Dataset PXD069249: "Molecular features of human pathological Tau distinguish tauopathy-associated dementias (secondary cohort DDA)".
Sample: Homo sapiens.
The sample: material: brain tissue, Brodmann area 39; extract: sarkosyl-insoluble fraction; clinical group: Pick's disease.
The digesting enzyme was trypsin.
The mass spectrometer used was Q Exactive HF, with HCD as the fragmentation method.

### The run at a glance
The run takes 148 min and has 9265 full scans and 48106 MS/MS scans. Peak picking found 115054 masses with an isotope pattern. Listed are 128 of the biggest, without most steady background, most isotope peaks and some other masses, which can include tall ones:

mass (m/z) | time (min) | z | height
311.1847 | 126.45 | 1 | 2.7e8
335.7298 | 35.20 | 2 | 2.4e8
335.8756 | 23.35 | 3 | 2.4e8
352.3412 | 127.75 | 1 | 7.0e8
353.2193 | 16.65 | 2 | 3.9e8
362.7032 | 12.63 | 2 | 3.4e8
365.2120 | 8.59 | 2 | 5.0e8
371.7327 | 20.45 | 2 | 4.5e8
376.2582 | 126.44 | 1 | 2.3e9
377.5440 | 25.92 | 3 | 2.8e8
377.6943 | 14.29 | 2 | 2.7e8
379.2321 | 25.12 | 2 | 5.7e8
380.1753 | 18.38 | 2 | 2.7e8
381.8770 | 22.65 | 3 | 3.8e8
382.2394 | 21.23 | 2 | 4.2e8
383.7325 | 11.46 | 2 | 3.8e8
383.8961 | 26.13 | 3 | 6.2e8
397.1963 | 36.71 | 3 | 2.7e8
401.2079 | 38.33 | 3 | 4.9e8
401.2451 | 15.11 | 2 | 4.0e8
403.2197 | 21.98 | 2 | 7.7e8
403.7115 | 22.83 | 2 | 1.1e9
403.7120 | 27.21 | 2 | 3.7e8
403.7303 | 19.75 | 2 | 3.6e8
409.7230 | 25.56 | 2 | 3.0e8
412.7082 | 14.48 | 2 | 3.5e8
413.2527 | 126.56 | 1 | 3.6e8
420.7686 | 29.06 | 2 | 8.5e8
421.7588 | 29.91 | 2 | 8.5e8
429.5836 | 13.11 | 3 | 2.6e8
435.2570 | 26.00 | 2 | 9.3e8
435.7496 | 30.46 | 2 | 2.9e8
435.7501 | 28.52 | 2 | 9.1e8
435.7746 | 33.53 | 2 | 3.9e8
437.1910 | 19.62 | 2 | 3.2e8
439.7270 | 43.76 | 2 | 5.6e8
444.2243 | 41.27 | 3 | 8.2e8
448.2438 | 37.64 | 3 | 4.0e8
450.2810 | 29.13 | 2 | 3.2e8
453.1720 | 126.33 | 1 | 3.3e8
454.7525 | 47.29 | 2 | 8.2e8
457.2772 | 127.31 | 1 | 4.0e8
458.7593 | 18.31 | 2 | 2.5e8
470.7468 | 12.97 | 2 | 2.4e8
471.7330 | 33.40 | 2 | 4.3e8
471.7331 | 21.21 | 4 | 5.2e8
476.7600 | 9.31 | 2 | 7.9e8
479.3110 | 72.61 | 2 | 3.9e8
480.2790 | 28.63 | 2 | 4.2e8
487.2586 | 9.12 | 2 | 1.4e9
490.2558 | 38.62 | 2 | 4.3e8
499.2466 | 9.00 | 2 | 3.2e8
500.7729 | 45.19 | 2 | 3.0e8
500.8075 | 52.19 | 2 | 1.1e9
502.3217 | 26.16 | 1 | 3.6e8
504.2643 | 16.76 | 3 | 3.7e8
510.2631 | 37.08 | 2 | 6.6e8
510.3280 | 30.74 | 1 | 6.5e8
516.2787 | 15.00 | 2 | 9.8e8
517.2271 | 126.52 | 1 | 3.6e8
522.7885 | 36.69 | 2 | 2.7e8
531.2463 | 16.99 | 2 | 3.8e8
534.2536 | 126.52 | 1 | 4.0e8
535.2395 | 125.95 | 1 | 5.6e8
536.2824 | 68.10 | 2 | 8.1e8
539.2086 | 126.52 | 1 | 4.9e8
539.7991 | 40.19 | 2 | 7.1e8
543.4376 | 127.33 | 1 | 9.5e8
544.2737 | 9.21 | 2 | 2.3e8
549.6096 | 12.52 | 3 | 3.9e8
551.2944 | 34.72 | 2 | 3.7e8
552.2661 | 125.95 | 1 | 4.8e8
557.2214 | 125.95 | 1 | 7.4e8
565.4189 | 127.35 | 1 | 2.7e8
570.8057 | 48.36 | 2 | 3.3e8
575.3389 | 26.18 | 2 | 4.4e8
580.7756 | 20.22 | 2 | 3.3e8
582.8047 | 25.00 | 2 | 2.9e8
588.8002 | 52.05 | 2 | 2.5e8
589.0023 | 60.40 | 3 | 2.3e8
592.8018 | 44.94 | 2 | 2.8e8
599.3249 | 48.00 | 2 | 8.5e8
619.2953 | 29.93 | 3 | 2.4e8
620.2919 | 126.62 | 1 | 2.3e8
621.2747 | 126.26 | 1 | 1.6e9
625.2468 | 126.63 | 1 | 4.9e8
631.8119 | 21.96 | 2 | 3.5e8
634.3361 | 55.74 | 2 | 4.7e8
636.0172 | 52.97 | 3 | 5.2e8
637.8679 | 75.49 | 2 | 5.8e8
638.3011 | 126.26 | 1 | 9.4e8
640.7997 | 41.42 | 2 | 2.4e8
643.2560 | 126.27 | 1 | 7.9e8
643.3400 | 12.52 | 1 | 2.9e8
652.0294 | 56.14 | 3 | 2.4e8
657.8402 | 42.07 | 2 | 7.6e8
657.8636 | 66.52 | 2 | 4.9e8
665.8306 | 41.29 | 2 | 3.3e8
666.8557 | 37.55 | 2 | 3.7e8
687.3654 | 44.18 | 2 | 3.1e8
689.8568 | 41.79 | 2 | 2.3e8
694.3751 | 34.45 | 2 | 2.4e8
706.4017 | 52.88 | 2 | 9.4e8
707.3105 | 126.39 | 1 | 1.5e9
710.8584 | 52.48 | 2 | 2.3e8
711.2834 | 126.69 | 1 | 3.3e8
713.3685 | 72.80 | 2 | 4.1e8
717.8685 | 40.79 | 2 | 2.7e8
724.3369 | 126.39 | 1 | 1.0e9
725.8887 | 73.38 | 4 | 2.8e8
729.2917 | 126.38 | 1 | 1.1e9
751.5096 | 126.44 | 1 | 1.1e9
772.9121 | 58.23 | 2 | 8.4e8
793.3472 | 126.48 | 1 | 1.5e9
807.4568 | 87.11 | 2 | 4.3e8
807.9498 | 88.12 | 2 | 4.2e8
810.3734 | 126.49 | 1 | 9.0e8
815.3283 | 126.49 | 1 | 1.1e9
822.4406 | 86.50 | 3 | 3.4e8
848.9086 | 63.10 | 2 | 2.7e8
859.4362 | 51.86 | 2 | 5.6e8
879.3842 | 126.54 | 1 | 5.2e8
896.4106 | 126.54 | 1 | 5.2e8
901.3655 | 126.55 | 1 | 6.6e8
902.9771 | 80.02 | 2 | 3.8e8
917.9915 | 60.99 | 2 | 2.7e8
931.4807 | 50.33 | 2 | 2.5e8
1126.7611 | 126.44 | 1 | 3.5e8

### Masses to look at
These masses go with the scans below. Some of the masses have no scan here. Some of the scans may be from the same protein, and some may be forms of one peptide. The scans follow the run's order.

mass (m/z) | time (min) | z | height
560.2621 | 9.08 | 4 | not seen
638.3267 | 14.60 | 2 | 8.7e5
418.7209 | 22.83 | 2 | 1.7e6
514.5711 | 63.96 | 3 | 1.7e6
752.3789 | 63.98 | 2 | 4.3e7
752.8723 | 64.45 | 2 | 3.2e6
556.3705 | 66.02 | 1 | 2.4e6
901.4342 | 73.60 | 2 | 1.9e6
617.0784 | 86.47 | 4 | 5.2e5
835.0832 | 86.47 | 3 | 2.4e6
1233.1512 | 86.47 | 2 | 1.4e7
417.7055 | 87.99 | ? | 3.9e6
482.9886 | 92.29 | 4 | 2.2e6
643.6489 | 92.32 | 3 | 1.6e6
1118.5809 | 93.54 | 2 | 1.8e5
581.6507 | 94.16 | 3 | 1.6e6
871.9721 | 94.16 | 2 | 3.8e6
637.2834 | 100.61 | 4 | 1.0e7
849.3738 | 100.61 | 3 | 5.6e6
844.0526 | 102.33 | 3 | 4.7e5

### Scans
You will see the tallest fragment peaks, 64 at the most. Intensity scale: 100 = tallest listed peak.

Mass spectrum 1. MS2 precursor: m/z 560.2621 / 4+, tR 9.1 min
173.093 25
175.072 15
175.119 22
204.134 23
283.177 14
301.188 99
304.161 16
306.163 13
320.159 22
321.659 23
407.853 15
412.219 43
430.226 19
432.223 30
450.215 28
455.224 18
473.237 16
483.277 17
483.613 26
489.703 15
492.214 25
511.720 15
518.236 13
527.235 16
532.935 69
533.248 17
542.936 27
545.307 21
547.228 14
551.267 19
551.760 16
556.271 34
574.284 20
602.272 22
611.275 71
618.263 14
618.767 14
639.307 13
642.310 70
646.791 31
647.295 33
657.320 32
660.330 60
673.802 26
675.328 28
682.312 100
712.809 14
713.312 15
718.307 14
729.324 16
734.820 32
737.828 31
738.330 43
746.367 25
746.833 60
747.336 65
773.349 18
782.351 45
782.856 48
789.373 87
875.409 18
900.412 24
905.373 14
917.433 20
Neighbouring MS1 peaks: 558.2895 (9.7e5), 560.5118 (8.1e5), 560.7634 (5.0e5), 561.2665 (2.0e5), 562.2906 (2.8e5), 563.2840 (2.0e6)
Peak assignments: -
Candidate: unidentified

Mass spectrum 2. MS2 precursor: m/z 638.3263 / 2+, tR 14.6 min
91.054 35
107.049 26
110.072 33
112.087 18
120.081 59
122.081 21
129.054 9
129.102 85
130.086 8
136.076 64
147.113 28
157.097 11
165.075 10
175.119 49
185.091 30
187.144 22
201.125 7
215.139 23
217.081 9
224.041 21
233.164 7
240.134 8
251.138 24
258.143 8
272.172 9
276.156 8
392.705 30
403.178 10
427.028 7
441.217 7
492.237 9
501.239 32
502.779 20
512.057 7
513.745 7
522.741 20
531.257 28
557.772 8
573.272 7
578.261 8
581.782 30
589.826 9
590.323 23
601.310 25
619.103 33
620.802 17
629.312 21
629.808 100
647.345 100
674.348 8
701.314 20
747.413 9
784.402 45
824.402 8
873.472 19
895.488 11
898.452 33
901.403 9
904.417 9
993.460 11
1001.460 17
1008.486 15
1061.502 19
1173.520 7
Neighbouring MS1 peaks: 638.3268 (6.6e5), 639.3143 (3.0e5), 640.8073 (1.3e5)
Peak assignments:
175.119	y1 +R
590.323	y6
647.345	y7 +G
784.402	y8 +H
392.705	y8++
898.452	y9 +N
1061.502	y10 +Y
531.257	y10++
581.782	y11++ +T
215.139	b2 +LT
492.237	b4 +YN
441.217	y9-NH3++
522.741	y10-NH3++
573.272	y11-NH3++
187.144	a2
629.808	p-NH3++
110.072	Imm-H
112.087	Imm-R-NH3
136.076	Imm-Y
Candidate: LTYNHGGITGSR
Est. probability: 99%
Other candidates: none
Source protein: IgGFc-binding protein (FCGBP, Q9Y6R7)

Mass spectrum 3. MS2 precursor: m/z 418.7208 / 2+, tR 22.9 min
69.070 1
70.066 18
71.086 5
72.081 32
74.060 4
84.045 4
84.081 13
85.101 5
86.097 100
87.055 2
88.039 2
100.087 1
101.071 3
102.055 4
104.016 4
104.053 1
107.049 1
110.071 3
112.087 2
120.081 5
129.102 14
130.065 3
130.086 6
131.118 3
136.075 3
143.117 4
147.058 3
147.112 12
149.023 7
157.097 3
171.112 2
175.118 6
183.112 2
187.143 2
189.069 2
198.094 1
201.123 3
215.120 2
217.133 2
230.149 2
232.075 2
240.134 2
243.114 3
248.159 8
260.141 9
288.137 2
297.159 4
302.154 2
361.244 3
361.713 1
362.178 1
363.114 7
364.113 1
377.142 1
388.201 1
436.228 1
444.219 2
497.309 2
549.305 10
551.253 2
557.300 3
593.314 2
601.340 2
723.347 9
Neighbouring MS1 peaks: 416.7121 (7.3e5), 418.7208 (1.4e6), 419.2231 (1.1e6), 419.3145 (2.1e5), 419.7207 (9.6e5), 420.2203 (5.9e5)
Peak assignments:
147.112	y1 +K
248.159	y2 +T
361.244	y3 +L
549.305	y5 +GM
723.347	y6 +C[+71.0371]
362.178	y6++
288.137	b2 +LC[+71.0371]
129.102	y1-H2O
130.086	y1-NH3
230.149	y2-H2O
260.141	a2
189.069	internal GM
232.075	internal C[+71.0371]G
302.154	internal GML
363.114	internal C[+71.0371]GM
74.060	Imm-T
84.081	Imm-K-NH3
86.097	Imm-L/I
104.053	Imm-M
Candidate: LC[+71.0371]GMLTK
Est. probability: 99%
Other candidates: none
Source protein: IgGFc-binding protein (FCGBP, Q9Y6R7)

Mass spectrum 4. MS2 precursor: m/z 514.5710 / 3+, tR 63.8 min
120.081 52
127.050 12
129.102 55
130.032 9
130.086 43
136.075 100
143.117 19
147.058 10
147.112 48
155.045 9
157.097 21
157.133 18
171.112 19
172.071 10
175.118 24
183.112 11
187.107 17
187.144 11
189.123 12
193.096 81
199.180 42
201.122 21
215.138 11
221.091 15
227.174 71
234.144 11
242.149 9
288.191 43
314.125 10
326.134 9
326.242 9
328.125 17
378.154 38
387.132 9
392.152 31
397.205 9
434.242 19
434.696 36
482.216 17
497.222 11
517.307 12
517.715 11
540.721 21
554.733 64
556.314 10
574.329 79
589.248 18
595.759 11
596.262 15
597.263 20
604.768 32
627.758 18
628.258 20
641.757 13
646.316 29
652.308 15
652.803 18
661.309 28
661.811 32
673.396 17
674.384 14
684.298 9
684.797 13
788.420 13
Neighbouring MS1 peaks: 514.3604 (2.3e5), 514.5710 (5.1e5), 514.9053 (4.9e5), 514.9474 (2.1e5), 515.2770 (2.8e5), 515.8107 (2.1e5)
Peak assignments:
147.112	y1 +K
434.242	y3 +C[+71.0371]L
646.316	y5 +PD
604.768	y10++
661.309	y11++ +L
221.091	b2 +GY
129.102	y1-H2O
130.086	y1-NH3
595.759	y10-H2O++
652.308	y11-H2O++
652.803	y11-NH3++
193.096	a2
387.132	internal PDC[+71.0371]
136.075	Imm-Y
596.262	y10-H2O++ isotope
661.811	y11++ isotope
Candidate: GYLGPEQLPDC[+71.0371]LK + a calcium ion in place of two protons (+37.947 Da) (site open)
Est. probability: 40%
Other candidates: none
Source protein: Malate dehydrogenase, mitochondrial (MDH2, P40926), if the peptide is right

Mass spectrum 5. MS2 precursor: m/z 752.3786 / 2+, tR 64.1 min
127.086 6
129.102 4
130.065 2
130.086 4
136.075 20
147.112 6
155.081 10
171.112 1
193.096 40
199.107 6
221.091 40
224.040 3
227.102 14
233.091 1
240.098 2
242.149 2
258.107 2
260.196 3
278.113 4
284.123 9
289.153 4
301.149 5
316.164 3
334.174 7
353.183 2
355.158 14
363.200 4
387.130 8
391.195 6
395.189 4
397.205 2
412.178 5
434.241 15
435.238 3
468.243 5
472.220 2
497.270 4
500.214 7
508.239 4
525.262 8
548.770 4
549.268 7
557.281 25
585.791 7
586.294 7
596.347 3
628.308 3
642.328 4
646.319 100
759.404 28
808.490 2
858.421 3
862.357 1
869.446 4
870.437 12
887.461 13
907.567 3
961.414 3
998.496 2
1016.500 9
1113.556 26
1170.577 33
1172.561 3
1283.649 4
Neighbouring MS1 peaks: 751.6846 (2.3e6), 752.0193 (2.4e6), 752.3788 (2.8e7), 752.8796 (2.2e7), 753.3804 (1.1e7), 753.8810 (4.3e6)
Peak assignments:
147.112	y1 +K
260.196	y2 +L
434.241	y3 +C[+71.0371]
549.268	y4 +D
646.319	y5 +P
759.404	y6 +L
887.461	y7 +Q
1016.500	y8 +E
1113.556	y9 +P
557.281	y9++
1170.577	y10 +G
585.791	y10++
1283.649	y11 +L
642.328	y11++
221.091	b2 +GY
334.174	b3 +L
391.195	b4 +G
129.102	y1-H2O
130.086	y1-NH3
628.308	y5-H2O
869.446	y7-H2O
870.437	y7-NH3
998.496	y8-H2O
548.770	y9-NH3++
316.164	b3-H2O
193.096	a2
363.200	a4
127.086	internal GP-CO
155.081	internal GP
171.112	internal LG
199.107	internal PE-CO
227.102	internal PE
240.098	internal EQ-H2O
242.149	internal QL
258.107	internal EQ
284.123	internal GPE
355.158	internal PEQ
387.130	internal PDC[+71.0371]
397.205	internal LGPE
412.178	internal GPEQ
468.243	internal PEQL
500.214	internal LPDC[+71.0371]
136.075	Imm-Y
586.294	y10++ isotope
Candidate: GYLGPEQLPDC[+71.0371]LK
Est. probability: 99%
Other candidates: none
Source protein: Malate dehydrogenase, mitochondrial (MDH2, P40926)

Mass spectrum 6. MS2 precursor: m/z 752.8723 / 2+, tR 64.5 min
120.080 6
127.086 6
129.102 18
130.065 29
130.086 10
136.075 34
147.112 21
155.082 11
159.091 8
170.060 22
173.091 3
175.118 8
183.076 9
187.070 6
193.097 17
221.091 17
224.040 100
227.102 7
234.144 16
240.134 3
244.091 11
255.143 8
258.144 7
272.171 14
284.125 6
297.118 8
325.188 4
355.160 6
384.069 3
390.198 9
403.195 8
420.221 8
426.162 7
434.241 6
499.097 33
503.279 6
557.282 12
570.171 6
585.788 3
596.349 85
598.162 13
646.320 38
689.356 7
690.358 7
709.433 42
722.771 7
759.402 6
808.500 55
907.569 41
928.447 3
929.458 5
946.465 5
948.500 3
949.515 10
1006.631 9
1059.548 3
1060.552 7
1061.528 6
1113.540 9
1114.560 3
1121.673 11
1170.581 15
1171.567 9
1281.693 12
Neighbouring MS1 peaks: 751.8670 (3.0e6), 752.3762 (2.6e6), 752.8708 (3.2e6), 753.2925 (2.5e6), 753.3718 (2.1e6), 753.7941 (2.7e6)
Peak assignments:
147.112	y1 +K
434.241	y3 +C[+71.0371]L
646.320	y5 +PD
759.402	y6 +L
557.282	y9++ +PEQ
1170.581	y10 +G
585.788	y10++
221.091	b2 +GY
129.102	y1-H2O
130.086	y1-NH3
193.097	a2
284.125	internal GPE
355.160	internal PEQ
136.075	Imm-Y
Candidate: GYLGPEQLPDC[+71.0371]LK at M+1
Est. probability: 65%
Other candidates: none
Source protein: Malate dehydrogenase, mitochondrial (MDH2, P40926), if the peptide is right

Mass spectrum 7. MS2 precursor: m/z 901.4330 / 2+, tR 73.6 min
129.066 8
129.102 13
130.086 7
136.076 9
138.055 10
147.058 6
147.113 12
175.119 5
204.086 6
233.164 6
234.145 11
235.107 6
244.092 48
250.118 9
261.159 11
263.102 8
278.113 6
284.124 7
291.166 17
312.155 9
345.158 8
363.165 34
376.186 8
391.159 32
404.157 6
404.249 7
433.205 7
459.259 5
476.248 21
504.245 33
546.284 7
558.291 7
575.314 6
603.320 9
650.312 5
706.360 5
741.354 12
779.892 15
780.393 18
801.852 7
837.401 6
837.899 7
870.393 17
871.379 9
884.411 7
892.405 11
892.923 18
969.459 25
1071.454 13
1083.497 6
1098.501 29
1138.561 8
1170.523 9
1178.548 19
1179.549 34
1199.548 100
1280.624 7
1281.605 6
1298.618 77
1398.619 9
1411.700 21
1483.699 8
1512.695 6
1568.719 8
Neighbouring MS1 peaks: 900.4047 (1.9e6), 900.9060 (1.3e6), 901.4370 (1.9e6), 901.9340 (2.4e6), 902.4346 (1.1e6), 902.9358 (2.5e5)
Peak assignments: -
Candidate: none found

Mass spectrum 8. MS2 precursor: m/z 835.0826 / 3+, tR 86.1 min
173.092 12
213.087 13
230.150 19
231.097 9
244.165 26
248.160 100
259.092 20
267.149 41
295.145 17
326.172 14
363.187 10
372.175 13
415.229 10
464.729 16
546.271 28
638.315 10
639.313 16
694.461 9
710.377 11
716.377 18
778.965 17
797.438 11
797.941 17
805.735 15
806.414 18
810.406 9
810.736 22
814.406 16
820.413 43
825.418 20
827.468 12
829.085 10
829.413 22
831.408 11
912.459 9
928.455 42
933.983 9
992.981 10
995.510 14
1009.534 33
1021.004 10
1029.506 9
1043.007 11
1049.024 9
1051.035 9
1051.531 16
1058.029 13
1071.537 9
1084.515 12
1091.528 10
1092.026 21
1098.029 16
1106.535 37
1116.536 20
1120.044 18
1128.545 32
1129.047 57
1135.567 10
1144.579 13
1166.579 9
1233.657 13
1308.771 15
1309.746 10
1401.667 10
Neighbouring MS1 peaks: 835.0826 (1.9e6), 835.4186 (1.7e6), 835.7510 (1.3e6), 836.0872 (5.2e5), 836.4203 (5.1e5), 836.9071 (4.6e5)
Peak assignments: -
Candidate: no reliable match

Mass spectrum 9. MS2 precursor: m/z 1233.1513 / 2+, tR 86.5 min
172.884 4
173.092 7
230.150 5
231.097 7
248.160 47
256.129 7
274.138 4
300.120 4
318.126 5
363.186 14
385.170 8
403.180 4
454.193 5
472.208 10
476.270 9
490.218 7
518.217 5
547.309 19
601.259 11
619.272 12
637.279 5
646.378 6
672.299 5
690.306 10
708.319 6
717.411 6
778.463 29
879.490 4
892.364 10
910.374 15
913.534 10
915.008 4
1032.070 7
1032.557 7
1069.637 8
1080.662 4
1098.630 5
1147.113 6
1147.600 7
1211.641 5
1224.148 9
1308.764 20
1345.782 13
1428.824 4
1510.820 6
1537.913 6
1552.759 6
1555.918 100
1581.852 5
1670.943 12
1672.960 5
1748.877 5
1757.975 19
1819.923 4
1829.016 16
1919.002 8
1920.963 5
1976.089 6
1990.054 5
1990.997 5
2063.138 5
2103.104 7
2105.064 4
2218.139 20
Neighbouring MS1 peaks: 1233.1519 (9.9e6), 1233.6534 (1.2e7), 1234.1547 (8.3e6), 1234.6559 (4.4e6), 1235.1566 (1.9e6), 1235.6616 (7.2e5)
Peak assignments:
248.160	y2 +TK
363.186	y3 +D
476.270	y4 +L
547.309	y5 +A
646.378	y6 +V
717.411	y7 +A
913.534	y9 +PV
1069.637	y10 +R
1345.782	y12 +LY
1555.918	y14 +PI
778.463	y14++
1670.943	y15 +D
1757.975	y16 +S
879.490	y16++
1829.016	y17 +A
915.008	y17++
1976.089	y18 +F
2063.138	y19 +S
1032.070	y19++
1147.113	y21++ +TE
173.092	b2 +TA
274.138	b3 +T
403.180	b4 +E
490.218	b5 +S
637.279	b6 +F
708.319	b7 +A
910.374	b9 +SD
1552.759	b14
1748.877	b16 +PV
1819.923	b17 +A
1919.002	b18 +V
2103.104	b20 +AL
2218.139	b21 +D
230.150	y2-H2O
1537.913	y14-H2O
256.129	b3-H2O
385.170	b4-H2O
472.208	b5-H2O
619.272	b6-H2O
690.306	b7-H2O
892.364	b9-H2O
1224.148	p-H2O++
231.097	internal TE
300.120	internal SDP
318.126	internal TES
Candidate: TATESFASDPILYRPVAVALDTK
Est. probability: 99%
Other candidates: none
Source protein: Pyruvate kinase PKM (PKM, P14618)

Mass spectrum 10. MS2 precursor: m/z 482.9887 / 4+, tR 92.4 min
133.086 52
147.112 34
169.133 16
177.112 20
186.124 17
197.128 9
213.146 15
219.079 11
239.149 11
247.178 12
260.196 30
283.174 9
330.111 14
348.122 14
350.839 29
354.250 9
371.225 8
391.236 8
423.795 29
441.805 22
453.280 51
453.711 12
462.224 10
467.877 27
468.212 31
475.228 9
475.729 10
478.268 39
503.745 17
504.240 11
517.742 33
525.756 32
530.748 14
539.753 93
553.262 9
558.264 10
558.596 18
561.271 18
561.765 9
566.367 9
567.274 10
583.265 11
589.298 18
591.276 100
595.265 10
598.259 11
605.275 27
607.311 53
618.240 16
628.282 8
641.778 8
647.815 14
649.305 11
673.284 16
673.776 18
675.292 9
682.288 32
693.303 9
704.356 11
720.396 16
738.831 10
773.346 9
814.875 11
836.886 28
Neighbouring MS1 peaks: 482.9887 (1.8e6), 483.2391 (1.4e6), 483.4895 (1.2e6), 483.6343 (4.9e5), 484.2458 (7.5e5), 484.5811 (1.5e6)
Peak assignments: -
Candidate: unknown

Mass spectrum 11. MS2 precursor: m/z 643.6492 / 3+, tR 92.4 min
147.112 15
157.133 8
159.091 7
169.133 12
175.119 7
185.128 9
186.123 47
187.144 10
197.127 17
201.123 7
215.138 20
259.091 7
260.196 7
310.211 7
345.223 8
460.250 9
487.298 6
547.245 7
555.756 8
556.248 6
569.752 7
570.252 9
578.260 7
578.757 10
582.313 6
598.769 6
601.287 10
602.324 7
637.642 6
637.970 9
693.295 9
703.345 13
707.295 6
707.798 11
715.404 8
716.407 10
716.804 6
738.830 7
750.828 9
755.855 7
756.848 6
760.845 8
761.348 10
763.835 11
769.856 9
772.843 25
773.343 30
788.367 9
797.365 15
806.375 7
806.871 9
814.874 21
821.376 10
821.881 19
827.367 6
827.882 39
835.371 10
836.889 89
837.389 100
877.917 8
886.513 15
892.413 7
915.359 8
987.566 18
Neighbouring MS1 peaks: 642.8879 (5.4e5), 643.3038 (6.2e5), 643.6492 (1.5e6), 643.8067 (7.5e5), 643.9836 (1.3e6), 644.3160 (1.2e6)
Peak assignments: -
Candidate: no confident match

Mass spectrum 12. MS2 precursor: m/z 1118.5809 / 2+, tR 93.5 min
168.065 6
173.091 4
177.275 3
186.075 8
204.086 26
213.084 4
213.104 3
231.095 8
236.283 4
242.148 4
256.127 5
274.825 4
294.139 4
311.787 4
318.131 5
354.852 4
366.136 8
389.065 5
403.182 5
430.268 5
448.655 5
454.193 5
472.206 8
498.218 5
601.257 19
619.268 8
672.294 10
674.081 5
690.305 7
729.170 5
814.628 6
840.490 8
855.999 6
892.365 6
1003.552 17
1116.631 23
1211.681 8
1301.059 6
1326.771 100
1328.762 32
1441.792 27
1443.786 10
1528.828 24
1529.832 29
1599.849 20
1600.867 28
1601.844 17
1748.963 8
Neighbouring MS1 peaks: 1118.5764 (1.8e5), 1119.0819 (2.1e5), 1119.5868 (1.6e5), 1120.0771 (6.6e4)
Against scan 9, the neutral mass is about 229.14 Da lighter. Shared peaks include scan 9's b2 and b4. Moved by the same mass: that scan's y10 to 840.490 (y8 here), y12 to 1116.631 (y10 here), y14 to 1326.771 (y12 here), y15 to 1441.792 (y13 here), y16 to 1528.828 (y14 here).
Peak assignments:
840.490	y8
1003.552	y9 +Y
1116.631	y10 +L
1326.771	y12 +PI
1441.792	y13 +D
1528.828	y14 +S
173.091	b2 +TA
403.182	b4 +TE
256.127	b3-H2O
472.206	b5-H2O
619.268	b6-H2O
690.305	b7-H2O
892.365	b9-H2O
213.084	internal DP
231.095	internal TE
242.148	internal AVA
1529.832	y14 isotope
Candidate: TATESFASDPILYRPVAVALD
Est. probability: 90%
Other candidates: none
Source protein: Pyruvate kinase PKM (PKM, P14618)

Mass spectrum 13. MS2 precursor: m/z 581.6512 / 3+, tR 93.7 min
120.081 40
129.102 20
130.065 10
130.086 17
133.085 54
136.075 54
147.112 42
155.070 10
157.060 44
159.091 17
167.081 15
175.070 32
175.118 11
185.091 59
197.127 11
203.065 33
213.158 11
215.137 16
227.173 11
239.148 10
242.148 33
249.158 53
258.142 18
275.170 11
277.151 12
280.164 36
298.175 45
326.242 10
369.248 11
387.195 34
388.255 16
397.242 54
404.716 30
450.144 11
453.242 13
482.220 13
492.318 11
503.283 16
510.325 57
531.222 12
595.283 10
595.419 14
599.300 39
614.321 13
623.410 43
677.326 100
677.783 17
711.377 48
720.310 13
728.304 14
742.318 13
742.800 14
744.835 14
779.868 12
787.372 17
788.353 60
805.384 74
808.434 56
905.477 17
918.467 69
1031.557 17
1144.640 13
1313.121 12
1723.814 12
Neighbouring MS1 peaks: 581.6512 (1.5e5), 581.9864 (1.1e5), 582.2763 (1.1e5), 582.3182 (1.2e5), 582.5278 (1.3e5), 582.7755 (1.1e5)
Peak assignments:
147.112	y1 +K
275.170	y2 +Q
388.255	y3 +I
503.283	y4 +D
677.326	y5 +C[+71.0371]
805.384	y6 +Q
918.467	y7 +L
1031.557	y8 +L
1144.640	y9 +L
203.065	b2 +SD
599.300	b6
129.102	y1-H2O
130.086	y1-NH3
258.142	y2-NH3
787.372	y6-H2O
788.353	y6-NH3
482.220	b5-H2O
175.070	a2
280.164	internal PSI-H2O
298.175	internal PSI
326.242	internal IVL
397.242	internal PSIV
510.325	internal PSIVL
531.222	internal LQC[+71.0371]D
623.410	internal PSIVLL
Candidate: SDPSIVLLLQC[+71.0371]DIQK
Est. probability: 99%
Other candidates: none
Source protein: Visinin-like protein 1 (VSNL1, P62760)

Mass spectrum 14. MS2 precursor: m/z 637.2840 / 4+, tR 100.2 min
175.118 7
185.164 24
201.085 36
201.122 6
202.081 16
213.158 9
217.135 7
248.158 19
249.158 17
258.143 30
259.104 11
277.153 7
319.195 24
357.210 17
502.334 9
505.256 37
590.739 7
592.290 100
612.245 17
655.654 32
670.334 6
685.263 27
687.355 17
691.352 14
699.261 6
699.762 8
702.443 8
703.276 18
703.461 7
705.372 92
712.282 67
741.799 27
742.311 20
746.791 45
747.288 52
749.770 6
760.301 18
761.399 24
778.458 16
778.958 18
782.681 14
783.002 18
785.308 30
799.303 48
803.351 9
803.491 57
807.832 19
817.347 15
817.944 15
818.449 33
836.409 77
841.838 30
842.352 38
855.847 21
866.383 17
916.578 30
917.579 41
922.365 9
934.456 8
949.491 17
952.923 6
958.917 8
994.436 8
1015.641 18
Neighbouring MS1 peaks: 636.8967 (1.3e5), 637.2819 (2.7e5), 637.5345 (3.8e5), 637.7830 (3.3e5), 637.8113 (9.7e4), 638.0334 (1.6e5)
Peak assignments:
319.195	y3 +TAK
505.256	y5 +GE
592.290	y6 +S
705.372	y7 +L
836.409	y8 +M
949.491	y9 +I
760.301	y14++
866.383	y16++ +VL
958.917	y18++ +NA
994.436	y19++ +A
201.085	b2 +AE
201.122	y2-NH3
687.355	y7-H2O
807.832	y15-H2O++
258.143	internal LSG
Candidate: AEGSDVANAVLDGADC[+71.0371]IMLSGETAK, carrying a potassium ion in place of a proton (+37.956 Da) at an undetermined site
Est. probability: 40%
Other candidates: none
Source protein: Pyruvate kinase PKM (PKM, P14618), if the peptide is right

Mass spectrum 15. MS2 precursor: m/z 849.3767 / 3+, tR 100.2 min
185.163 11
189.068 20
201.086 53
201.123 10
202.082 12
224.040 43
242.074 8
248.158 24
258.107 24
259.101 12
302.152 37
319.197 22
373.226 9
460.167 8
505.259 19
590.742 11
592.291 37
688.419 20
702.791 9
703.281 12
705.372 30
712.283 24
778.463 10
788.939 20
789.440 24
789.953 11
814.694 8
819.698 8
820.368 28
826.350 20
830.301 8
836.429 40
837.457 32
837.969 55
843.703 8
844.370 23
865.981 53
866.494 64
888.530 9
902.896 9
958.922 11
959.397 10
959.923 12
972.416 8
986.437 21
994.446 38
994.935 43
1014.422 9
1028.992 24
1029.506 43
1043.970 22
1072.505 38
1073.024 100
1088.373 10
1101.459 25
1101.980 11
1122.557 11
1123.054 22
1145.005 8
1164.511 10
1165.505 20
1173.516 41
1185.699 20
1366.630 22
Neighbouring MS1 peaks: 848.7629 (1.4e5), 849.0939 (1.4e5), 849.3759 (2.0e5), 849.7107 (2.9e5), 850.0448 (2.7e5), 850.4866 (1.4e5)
Peak assignments:
319.197	y3 +TAK
505.259	y5 +GE
592.291	y6 +S
705.372	y7 +L
1366.630	y13
958.922	y18++
994.446	y19++ +A
1043.970	y20++ +V
1145.005	y22++ +SD
1173.516	y23++ +G
201.086	b2 +AE
258.107	b3 +G
460.167	b5 +SD
201.123	y2-NH3
1164.511	y23-H2O++
843.703	p-NH3+++
Candidate: AEGSDVANAVLDGADC[+71.0371]IMLSGETAK and a potassium ion in place of a proton (+37.956 Da), position not fixed by the fragments
Est. probability: 40%
Other candidates: none
Source protein: Pyruvate kinase PKM (PKM, P14618), if the peptide is right

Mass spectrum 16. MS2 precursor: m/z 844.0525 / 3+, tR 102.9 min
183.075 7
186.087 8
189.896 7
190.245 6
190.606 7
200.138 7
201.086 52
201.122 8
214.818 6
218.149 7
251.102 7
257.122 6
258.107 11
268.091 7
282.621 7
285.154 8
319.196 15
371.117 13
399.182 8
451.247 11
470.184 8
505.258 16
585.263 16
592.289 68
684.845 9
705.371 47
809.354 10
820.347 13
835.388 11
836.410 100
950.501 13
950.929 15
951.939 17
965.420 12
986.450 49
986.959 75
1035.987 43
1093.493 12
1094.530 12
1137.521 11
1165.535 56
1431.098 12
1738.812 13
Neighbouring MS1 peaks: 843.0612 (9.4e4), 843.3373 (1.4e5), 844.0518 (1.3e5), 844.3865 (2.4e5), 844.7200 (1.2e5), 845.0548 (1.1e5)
Peak assignments:
218.149	y2 +AK
319.196	y3 +T
505.258	y5 +GE
592.289	y6 +S
705.371	y7 +L
836.410	y8 +M
950.929	y18++
986.450	y19++ +A
1035.987	y20++ +V
1093.493	y21++ +D
1165.535	y23++ +GS
201.086	b2 +AE
258.107	b3 +G
200.138	y2-H2O
201.122	y2-NH3
183.075	b2-H2O
186.087	internal AN
257.122	internal ANA
285.154	internal VAN
986.959	y19++ isotope
Candidate: AEGSDVANAVLDGADC[+71.0371]IMLSGETAK plus a sodium ion in place of a proton (+21.982 Da), site not determined
Est. probability: 90%
Other candidates: none
Source protein: Pyruvate kinase PKM (PKM, P14618)

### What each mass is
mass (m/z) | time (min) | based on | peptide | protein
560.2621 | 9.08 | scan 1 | unlabelled | -
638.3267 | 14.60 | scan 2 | LTYNHGGITGSR | FCGBP
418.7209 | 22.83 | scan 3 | LC[+71.0371]GMLTK | FCGBP
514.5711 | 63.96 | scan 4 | GYLGPEQLPDC[+71.0371]LK with a calcium ion in place of two protons (+37.947 Da); the site is not settled (only a guess) | MDH2, if the peptide is right
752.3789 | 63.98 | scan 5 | GYLGPEQLPDC[+71.0371]LK | MDH2
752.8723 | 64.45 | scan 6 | GYLGPEQLPDC[+71.0371]LK at M+1 (uncertain) | MDH2, if the peptide is right
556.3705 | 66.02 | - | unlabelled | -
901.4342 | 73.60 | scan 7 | unlabelled | -
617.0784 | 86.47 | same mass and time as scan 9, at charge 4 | TATESFASDPILYRPVAVALDTK | PKM
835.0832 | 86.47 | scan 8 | unlabelled | -
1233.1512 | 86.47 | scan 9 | TATESFASDPILYRPVAVALDTK | PKM
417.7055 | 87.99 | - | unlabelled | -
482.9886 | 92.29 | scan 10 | unlabelled | -
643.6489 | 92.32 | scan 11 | unlabelled | -
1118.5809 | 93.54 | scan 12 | TATESFASDPILYRPVAVALD | PKM
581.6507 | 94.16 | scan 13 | SDPSIVLLLQC[+71.0371]DIQK | VSNL1
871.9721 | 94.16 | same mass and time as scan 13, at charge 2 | SDPSIVLLLQC[+71.0371]DIQK | VSNL1
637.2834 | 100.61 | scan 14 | AEGSDVANAVLDGADC[+71.0371]IMLSGETAK plus a potassium ion in place of a proton (+37.956 Da), site not determined (only a guess) | PKM, if the peptide is right
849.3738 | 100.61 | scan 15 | AEGSDVANAVLDGADC[+71.0371]IMLSGETAK + a potassium ion in place of a proton (+37.956 Da) (site open) (only a guess) | PKM, if the peptide is right
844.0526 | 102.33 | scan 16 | AEGSDVANAVLDGADC[+71.0371]IMLSGETAK + a sodium ion in place of a proton (+21.982 Da) (site open) | PKM

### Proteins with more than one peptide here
- Scans 2 and 3: 2 peptides of IgGFc-binding protein (FCGBP, Q9Y6R7). These scans cover residues 276-287 and 673-679 of its 5405 residues.
- Scans 9, 12 and 16: 3 peptides of Pyruvate kinase PKM (PKM, P14618). These scans cover residues 93-115 and 343-367 of its 531 residues. Scans 14 and 15 may belong here too.